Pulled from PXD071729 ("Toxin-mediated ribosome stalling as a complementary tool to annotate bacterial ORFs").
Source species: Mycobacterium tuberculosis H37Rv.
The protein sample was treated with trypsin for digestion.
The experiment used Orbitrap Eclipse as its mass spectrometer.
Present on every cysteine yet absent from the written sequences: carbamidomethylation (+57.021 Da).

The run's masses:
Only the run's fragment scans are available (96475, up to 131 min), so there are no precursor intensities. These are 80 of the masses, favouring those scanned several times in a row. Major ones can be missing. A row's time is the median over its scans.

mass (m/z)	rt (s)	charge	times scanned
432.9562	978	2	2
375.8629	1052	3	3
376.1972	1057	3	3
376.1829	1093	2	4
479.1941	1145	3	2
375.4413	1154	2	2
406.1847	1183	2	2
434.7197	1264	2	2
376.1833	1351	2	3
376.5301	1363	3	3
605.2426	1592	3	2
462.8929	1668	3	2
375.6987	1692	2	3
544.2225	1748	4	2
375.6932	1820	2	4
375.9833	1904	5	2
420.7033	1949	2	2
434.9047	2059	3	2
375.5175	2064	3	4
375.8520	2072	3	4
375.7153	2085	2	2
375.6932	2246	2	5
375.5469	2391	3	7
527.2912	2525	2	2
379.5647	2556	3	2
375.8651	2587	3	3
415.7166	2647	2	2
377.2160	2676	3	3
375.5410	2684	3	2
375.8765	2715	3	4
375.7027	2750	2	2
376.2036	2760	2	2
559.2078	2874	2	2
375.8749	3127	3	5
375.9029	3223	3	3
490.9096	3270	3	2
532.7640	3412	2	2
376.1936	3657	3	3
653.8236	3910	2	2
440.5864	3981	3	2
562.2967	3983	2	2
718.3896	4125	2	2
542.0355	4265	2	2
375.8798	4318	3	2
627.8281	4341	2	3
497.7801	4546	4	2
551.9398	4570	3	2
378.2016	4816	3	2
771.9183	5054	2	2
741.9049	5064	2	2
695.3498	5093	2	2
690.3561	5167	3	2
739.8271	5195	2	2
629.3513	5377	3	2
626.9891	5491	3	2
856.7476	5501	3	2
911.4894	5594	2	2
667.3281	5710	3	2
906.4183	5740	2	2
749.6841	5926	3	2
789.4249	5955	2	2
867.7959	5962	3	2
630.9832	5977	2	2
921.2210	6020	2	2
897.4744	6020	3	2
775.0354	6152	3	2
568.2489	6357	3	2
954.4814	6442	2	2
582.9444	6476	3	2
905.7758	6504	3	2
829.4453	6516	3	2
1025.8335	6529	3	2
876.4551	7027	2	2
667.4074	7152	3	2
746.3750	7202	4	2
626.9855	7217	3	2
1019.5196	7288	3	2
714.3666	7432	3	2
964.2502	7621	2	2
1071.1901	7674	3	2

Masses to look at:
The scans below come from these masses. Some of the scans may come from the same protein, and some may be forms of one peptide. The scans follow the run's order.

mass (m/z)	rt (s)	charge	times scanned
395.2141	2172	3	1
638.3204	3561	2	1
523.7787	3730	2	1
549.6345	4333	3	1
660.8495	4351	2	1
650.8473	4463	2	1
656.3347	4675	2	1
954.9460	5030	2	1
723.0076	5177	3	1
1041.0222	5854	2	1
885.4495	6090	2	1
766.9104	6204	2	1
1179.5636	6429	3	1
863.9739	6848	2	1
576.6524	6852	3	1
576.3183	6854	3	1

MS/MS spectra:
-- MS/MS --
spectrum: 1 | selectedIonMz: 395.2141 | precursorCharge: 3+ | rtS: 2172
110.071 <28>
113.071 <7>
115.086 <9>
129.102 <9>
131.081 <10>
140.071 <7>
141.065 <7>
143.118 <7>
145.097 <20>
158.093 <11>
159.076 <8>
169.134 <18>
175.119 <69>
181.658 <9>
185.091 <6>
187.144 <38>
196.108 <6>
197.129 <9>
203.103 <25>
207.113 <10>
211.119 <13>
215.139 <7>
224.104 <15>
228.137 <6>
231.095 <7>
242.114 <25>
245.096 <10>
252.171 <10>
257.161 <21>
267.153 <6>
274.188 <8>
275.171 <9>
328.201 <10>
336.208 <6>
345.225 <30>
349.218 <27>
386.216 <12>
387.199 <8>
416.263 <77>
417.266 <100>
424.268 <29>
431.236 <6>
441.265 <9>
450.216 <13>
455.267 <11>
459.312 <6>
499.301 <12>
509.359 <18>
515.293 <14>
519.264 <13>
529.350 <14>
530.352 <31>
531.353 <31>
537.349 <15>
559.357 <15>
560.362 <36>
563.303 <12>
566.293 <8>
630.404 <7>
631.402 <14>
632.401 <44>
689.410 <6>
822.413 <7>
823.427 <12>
Call: none found

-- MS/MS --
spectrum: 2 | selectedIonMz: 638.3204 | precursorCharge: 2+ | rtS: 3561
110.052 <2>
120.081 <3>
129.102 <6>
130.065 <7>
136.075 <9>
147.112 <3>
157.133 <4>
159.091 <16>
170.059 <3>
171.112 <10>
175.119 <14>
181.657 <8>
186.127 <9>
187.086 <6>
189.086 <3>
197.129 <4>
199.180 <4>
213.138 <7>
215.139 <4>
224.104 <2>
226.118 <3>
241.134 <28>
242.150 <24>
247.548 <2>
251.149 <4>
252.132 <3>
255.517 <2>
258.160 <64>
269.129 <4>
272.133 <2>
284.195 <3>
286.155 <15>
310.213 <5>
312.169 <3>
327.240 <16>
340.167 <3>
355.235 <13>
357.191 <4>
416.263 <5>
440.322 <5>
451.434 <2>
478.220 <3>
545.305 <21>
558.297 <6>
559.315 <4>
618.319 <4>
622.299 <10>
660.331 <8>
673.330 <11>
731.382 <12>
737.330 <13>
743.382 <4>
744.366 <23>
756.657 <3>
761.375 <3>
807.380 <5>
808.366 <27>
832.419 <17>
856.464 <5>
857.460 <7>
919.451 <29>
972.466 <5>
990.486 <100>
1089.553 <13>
Call: WVASTADEGALR
How sure: 99%
Other possibilities: none close
Source protein: Bifunctional aminodeoxychorismate lyase / D-amino acid transaminase (Rv0812, Q79FW0)
Assignments:
159.091 → immonium W
171.112 → int(VA)
175.119 → y1
189.086 → int(ST)
242.150 → int(GAL)
258.160 → a2
286.155 → b2
357.191 → b3
416.263 → y4
545.305 → y5
660.331 → y6
832.419 → y8
919.451 → y9
972.466 → y10-H2O
990.486 → y10
1089.553 → y11

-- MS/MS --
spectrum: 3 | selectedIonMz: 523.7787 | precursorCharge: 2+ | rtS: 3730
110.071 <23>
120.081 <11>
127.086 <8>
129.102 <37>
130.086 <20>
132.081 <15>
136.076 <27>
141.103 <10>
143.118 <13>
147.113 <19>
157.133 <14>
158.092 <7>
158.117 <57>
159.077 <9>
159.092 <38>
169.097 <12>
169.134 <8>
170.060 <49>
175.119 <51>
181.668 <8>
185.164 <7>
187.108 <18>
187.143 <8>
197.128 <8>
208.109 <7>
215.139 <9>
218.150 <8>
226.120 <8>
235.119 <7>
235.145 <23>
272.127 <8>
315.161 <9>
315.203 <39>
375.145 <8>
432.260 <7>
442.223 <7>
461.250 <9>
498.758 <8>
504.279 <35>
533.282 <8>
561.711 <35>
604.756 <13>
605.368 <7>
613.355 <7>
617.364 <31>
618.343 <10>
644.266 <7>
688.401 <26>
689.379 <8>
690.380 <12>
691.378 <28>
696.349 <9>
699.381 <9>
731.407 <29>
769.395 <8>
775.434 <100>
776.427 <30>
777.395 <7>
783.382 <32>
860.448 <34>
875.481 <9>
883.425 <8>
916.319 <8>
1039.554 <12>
Call: DGVSAITLDR
How sure: 99%
Other possibilities: none close
Source protein: Bifunctional aminodeoxychorismate lyase / D-amino acid transaminase (Rv0812, Q79FW0)
Assignments:
158.092 → y1-NH3
175.119 → y1
272.127 → b3
504.279 → y4
617.364 → y5
688.401 → y6
775.434 → y7

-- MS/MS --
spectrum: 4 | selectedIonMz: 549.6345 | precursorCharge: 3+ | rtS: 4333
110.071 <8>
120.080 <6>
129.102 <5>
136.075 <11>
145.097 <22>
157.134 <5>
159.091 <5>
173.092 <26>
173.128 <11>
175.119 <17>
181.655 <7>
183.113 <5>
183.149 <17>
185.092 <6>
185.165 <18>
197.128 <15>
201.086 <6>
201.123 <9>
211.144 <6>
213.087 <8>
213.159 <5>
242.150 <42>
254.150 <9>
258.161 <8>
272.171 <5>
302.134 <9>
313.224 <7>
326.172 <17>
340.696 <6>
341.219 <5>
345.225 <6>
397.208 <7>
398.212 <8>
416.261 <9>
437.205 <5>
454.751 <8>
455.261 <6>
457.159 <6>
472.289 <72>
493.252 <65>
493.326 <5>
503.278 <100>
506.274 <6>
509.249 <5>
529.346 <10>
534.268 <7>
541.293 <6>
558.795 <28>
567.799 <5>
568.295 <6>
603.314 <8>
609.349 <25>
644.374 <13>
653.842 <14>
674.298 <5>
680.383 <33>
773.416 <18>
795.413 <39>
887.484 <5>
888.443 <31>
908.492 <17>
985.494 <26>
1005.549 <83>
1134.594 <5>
Call: GALVTAEPLDAHPSLR
How sure: 99%
Other possibilities: none close
Source protein: Helicase ATP-binding domain-containing protein (Rv1179c, O50435)
Assignments:
110.071 → immonium H
145.097 → int(TA-CO)
173.092 → int(TA)
173.128 → int(VT-CO)
175.119 → y1
183.113 → int(VT-H2O)
185.092 → int(PS)
185.165 → int(LV-CO)
201.086 → int(AE)
201.123 → int(VT)
213.159 → int(LV)
242.150 → b3
302.134 → int(TAE)
313.224 → a4
340.696 → y6 2+
341.219 → b4
397.208 → int(PLDA)
398.212 → y7 2+
454.751 → y8 2+
455.261 → y4-NH3
472.289 → y4
503.278 → y9 2+
534.268 → int(PLDAH)
558.795 → y10-H2O 2+
567.799 → y10 2+
603.314 → y11 2+
609.349 → y5
653.842 → y12 2+
680.383 → y6
795.413 → y7
908.492 → y8
1005.549 → y9
1134.594 → y10
Likely also present: IPDEDLAGLR [z=2] - b2 211.144, b3 326.172, y3 345.225, y4 416.261, y5 529.346, y6 644.374, y7 773.416, y8 888.443, y9 985.494

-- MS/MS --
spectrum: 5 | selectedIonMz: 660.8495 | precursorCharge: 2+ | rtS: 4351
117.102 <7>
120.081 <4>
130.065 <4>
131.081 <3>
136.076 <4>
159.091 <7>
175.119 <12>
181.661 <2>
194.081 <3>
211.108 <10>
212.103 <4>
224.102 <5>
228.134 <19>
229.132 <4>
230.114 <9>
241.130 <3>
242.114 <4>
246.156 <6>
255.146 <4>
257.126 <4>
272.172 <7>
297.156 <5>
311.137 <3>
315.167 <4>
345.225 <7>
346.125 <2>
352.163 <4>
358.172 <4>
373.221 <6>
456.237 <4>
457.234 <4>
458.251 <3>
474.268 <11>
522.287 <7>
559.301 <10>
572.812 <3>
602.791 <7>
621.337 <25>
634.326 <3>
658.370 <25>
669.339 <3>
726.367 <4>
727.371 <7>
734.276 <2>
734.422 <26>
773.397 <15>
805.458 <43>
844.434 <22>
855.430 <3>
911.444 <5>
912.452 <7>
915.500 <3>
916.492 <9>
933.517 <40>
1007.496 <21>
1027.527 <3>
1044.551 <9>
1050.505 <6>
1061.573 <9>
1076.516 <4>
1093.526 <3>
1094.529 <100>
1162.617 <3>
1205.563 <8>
Call: GTTQQALFEVAR
How sure: 99%
Other possibilities: none close
Source protein: Bifunctional aminodeoxychorismate lyase / D-amino acid transaminase (Rv0812, Q79FW0)
Assignments:
120.081 → immonium F
131.081 → a2
175.119 → y1
229.132 → y2-NH3
242.114 → b3-H2O
246.156 → y2
345.225 → y3
358.172 → int(TQQ)
474.268 → y4
522.287 → y9-H2O 2+
572.812 → y10-H2O 2+
621.337 → y5
734.422 → y6
805.458 → y7
915.500 → y8-H2O
916.492 → y8-NH3
933.517 → y8
1044.551 → y9-NH3
1061.573 → y9
1162.617 → y10
Likely also present: VQSYADVWTPR [z=2] - b2 228.134, y2 272.172, b3 315.167, y3 373.221, y4 559.301, y5 658.370, y6 773.397, y7 844.434, y8 1007.496, y9 1094.529

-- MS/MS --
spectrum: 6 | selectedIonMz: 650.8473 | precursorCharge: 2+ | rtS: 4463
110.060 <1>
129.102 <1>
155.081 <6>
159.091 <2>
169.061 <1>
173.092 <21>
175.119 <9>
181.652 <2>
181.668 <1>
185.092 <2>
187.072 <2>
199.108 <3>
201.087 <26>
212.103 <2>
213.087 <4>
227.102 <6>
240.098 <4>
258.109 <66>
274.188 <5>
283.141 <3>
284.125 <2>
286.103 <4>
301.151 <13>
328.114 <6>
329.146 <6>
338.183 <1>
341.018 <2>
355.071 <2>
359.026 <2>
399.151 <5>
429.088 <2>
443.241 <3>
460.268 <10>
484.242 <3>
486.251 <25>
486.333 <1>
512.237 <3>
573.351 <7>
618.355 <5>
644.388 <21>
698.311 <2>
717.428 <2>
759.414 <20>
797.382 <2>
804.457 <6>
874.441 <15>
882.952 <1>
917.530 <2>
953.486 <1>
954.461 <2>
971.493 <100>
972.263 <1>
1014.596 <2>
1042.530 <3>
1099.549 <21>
Call: GDNPLSVTTQLR
How sure: 90%
Other possibilities: none close
Source protein: Helicase ATP-binding domain-containing protein (Rv1179c, O50435)
Assignments:
175.119 → y1
618.355 → y5
717.428 → y6
804.457 → y7
917.530 → y8
1014.596 → y9
Likely also present: AEGAPDDALWVR [z=2] - b2 201.087, b3 258.109, y2 274.188, b4 329.146, y3 460.268, y4 573.351, y5 644.388, y6 759.414, y7 874.441, y8 971.493, y9 1042.530, y10 1099.549

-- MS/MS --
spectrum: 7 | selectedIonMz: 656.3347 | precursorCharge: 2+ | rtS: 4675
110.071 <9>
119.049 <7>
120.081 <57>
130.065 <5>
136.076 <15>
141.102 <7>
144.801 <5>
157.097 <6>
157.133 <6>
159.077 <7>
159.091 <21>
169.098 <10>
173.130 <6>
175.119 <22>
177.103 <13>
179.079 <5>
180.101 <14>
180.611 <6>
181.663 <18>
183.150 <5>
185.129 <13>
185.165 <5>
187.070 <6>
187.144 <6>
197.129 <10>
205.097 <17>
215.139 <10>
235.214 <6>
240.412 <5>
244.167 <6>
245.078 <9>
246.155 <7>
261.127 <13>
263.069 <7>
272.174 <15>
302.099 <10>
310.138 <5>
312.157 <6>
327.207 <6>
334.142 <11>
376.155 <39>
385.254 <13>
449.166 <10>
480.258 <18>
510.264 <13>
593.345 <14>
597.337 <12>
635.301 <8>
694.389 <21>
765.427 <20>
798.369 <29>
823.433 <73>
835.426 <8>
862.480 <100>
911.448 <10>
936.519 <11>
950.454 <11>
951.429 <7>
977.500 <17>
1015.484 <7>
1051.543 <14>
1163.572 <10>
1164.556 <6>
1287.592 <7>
Call: LM(ox)DLPEPDLPR
How sure: 99%
Other possibilities: none close
Source protein: Bifunctional aminodeoxychorismate lyase / D-amino acid transaminase (Rv0812, Q79FW0)
Assignments:
175.119 → y1
197.129 → b2-CH4SO
261.127 → b2
272.174 → y2
312.157 → b3-CH4SO
376.155 → b3
385.254 → y3
597.337 → y5
823.433 → y7
936.519 → y8
1051.543 → y9

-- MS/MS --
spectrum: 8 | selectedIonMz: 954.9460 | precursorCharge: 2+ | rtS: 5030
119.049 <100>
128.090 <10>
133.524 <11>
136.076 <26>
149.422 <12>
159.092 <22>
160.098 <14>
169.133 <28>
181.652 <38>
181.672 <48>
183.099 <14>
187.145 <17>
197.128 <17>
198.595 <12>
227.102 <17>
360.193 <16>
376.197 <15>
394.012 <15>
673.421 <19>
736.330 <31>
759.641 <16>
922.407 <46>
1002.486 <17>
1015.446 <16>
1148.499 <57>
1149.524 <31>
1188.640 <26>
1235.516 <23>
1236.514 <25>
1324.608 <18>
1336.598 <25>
Call: not identified

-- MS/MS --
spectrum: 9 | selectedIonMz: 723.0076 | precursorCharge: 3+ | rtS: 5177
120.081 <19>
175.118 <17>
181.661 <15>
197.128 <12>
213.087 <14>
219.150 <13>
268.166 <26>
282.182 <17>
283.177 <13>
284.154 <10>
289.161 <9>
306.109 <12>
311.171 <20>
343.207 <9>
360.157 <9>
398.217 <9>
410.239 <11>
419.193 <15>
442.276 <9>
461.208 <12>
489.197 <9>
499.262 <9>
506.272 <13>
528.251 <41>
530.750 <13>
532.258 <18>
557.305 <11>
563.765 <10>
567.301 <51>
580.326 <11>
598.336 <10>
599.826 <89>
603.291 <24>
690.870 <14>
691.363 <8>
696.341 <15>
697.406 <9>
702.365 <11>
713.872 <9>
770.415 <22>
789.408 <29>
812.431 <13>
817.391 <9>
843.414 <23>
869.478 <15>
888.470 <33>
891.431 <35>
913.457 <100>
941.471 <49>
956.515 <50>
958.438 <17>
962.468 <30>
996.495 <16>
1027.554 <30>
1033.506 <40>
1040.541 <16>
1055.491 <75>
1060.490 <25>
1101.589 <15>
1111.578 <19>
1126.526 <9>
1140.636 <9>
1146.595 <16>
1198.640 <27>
Call: VYQQQALDAFDADVAAGDNR
How sure: 90%
Other possibilities: none close
Source protein: Helicase ATP-binding domain-containing protein (Rv1179c, O50435)
Assignments:
120.081 → immonium F
175.118 → y1
289.161 → y2
461.208 → y4
603.291 → y6
702.365 → y7
817.391 → y8
Likely also present: FIHTVVDEVAPDFEPAHSR [z=3] - b3 398.217, y5 567.301, b5 598.336, y6 696.341, b6 697.406, b7 812.431, y7 843.414, b8 941.471, y8 958.438, b9 1040.541, y9 1055.491, b10 1111.578, y10 1126.526

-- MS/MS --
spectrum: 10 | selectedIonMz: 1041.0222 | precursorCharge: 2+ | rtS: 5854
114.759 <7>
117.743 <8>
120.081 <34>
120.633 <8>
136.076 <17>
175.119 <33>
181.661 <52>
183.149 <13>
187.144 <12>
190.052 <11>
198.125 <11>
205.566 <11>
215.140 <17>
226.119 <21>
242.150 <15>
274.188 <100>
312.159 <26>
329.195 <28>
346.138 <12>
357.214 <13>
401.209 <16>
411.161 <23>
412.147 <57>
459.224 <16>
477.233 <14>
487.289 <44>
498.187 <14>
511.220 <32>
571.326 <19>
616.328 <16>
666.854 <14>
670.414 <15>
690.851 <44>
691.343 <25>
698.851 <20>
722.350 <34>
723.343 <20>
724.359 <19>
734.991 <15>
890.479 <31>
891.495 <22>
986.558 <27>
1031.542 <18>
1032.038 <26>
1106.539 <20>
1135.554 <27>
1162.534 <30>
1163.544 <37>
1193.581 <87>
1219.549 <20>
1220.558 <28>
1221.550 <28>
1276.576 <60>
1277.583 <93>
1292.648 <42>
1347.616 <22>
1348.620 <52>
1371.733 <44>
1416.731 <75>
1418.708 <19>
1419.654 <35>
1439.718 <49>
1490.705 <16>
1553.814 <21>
Call: QGAGDVIFVSTDGYVLEGPR as its M+1 isotope
How sure: 90%
Other possibilities: none close
Source protein: Bifunctional aminodeoxychorismate lyase / D-amino acid transaminase (Rv0812, Q79FW0)
Assignments:
120.081 → immonium F
136.076 → immonium Y
175.119 → y1
329.195 → y3
411.161 → b5-H2O
412.147 → b5-NH3
511.220 → b6-NH3
571.326 → y5
890.479 → y8
1106.539 → y10
1193.581 → y11
1292.648 → y12
1439.718 → y13

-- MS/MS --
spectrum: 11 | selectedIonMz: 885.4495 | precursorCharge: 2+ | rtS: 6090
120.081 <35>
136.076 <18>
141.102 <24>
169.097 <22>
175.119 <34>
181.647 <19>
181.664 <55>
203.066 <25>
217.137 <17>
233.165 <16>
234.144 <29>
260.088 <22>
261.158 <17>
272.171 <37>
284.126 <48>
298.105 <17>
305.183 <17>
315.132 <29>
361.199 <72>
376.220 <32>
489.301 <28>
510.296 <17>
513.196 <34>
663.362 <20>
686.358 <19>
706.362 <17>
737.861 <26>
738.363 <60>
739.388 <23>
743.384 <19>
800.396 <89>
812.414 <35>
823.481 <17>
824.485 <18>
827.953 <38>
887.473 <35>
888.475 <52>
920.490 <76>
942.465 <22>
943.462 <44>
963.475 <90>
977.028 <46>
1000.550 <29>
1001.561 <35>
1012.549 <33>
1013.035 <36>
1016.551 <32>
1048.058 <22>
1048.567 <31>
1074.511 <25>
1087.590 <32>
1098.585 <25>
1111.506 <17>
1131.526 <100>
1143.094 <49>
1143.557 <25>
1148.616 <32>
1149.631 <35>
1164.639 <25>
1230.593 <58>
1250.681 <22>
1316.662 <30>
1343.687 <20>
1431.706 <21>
Call: GLPADGGDAMPWLIASAK
How sure: 90%
Other possibilities: none close
Source protein: Bifunctional aminodeoxychorismate lyase / D-amino acid transaminase (Rv0812, Q79FW0)
Assignments:
305.183 → y3
376.220 → y4
489.301 → y5
800.396 → y16 2+
1016.551 → y9
1087.590 → y10
1316.662 → y13
1431.706 → y14

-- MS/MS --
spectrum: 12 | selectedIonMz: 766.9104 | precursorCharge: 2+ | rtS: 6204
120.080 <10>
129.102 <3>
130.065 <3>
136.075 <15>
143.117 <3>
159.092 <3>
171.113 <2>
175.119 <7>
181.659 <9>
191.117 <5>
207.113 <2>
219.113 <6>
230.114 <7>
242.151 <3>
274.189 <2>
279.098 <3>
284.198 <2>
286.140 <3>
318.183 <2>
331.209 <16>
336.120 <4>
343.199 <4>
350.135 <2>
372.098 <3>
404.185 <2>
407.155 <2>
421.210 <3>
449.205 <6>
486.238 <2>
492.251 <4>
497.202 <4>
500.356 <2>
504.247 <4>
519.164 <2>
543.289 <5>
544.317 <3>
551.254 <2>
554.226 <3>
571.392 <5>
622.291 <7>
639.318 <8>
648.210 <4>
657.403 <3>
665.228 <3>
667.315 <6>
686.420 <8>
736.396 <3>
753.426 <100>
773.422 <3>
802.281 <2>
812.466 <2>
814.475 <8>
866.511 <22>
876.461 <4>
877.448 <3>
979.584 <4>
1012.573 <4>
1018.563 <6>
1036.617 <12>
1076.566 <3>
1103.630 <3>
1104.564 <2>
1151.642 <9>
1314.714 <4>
Call: FAYDGLIPLPDGVR
How sure: 99%
Other possibilities: none close
Source protein: Helicase ATP-binding domain-containing protein (Rv1179c, O50435)
Assignments:
120.080 → immonium F
136.075 → immonium Y
143.117 → int(GL-CO)
171.113 → int(GL)
175.119 → y1
191.117 → a2
219.113 → b2
274.189 → y2
279.098 → int(YD)
284.198 → int(GLI)
286.140 → int(DGL)
331.209 → y3
336.120 → int(YDG)
350.135 → int(AYD)
407.155 → int(AYDG)
449.205 → int(YDGL)
497.202 → b4
543.289 → y5
554.226 → b5
639.318 → a6
667.315 → b6
736.396 → y7-NH3
753.426 → y7
866.511 → y8
877.448 → b8
979.584 → y9
1036.617 → y10
1151.642 → y11
1314.714 → y12

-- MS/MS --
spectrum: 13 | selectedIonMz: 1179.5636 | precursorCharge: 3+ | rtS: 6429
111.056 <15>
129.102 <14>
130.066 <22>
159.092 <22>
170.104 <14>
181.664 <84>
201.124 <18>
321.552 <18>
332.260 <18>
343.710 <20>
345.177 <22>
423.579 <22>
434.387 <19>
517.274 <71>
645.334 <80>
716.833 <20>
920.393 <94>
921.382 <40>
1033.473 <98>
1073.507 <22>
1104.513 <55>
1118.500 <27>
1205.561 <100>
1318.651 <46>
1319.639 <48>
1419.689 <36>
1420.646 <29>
Call: LGPPPDGSYSFNQAGVSGVTWTITALCDQPSGTR
How sure: 90%
Other possibilities: none close
Source protein: Secreted protein (Rv3491, I6XHD1)
Assignments:
159.092 → immonium W
201.124 → int(VT)
345.177 → int(SGVT)
517.274 → y5
645.334 → y6
920.393 → y8
1033.473 → y9
1104.513 → y10
1205.561 → y11
1318.651 → y12
1419.689 → y13

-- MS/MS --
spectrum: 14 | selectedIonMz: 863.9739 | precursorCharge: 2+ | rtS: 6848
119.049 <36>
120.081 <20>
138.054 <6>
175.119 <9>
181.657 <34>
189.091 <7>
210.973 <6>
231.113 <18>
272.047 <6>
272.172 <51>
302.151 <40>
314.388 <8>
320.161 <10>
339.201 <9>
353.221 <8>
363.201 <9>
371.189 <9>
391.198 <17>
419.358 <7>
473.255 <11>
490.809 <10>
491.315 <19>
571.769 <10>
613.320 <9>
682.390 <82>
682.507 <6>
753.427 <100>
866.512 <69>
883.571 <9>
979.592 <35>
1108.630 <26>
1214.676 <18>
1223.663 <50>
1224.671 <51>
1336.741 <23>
Call: FTAALDELLAPLAEPR
How sure: 99%
Other possibilities: none close
Source protein: Helicase ATP-binding domain-containing protein (Rv1179c, O50435)
Assignments:
120.081 → immonium F
175.119 → y1
231.113 → b2-H2O
272.172 → y2
302.151 → b3-H2O
320.161 → b3
353.221 → int(APLA)
363.201 → a4
391.198 → b4
682.390 → y6
753.427 → y7
866.512 → y8
979.592 → y9
1108.630 → y10
1223.663 → y11
1224.671 → y11 isotope
1336.741 → y12

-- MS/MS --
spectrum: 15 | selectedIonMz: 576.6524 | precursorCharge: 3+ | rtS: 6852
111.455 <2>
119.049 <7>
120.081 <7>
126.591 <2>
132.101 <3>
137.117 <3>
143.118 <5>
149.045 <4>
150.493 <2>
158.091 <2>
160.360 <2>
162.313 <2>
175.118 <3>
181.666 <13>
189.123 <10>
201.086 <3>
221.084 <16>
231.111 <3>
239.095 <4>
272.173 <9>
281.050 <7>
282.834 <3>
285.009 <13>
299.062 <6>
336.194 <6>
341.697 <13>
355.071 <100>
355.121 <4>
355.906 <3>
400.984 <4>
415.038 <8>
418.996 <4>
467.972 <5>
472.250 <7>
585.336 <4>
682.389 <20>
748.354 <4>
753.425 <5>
Call: FTAALDELLAPLAEPR as its M+1 isotope
How sure: 90%
Other possibilities: none close
Source protein: Helicase ATP-binding domain-containing protein (Rv1179c, O50435)
Assignments:
120.081 → immonium F
158.091 → y1-NH3
175.118 → y1
231.111 → b2-H2O
272.173 → y2
341.697 → y6 2+
472.250 → y4
585.336 → y5
682.389 → y6
748.354 → b7
753.425 → y7

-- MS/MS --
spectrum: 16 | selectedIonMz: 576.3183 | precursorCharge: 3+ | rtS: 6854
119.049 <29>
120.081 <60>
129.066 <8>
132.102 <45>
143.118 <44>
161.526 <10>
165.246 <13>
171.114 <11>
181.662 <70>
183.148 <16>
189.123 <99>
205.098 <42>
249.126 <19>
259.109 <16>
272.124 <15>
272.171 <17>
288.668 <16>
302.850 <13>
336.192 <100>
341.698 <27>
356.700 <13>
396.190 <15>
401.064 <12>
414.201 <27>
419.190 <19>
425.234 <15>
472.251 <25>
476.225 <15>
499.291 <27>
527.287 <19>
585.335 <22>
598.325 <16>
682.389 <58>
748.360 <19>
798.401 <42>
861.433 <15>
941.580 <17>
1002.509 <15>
Call: FTAALDELLAPLAEPR
How sure: 90%
Other possibilities: none close
Source protein: Helicase ATP-binding domain-containing protein (Rv1179c, O50435)
Assignments:
120.081 → immonium F
249.126 → b2
272.171 → y2
341.698 → y6 2+
472.251 → y4
585.335 → y5
682.389 → y6
748.360 → b7
861.433 → b8

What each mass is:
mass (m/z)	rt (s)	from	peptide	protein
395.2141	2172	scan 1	unknown	-
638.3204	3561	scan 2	WVASTADEGALR	Rv0812
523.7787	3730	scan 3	DGVSAITLDR	Rv0812
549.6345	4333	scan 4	GALVTAEPLDAHPSLR	Helicase ATP-binding domain-containing protein (O50435)
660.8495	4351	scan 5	GTTQQALFEVAR	Rv0812
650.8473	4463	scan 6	GDNPLSVTTQLR	Helicase ATP-binding domain-containing protein (O50435)
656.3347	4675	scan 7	LM(ox)DLPEPDLPR	Rv0812
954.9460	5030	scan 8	unknown	-
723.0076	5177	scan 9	VYQQQALDAFDADVAAGDNR	Helicase ATP-binding domain-containing protein (O50435)
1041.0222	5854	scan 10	QGAGDVIFVSTDGYVLEGPR as its M+1 isotope	Rv0812
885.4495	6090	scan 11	GLPADGGDAMPWLIASAK	Rv0812
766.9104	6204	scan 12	FAYDGLIPLPDGVR	Helicase ATP-binding domain-containing protein (O50435)
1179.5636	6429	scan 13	LGPPPDGSYSFNQAGVSGVTWTITALCDQPSGTR	Secreted protein (I6XHD1)
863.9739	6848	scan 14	FTAALDELLAPLAEPR	Helicase ATP-binding domain-containing protein (O50435)
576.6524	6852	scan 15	FTAALDELLAPLAEPR as its M+1 isotope	Helicase ATP-binding domain-containing protein (O50435)
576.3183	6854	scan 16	FTAALDELLAPLAEPR	Helicase ATP-binding domain-containing protein (O50435)

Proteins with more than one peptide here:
- Scans 2, 3, 5, 7, 10 and 11: 6 peptides of Bifunctional aminodeoxychorismate lyase / D-amino acid transaminase (Rv0812, Q79FW0). These scans cover residues 57-67, 79-90, 122-149, 166-185 and 215-226 of its 289 residues.
- Scans 4, 6, 9, 12, 14, 15 and 16: 5 peptides of Helicase ATP-binding domain-containing protein (Rv1179c, O50435). These scans cover residues 18-37, 311-324, 494-509, 826-841 and 924-935 of its 939 residues.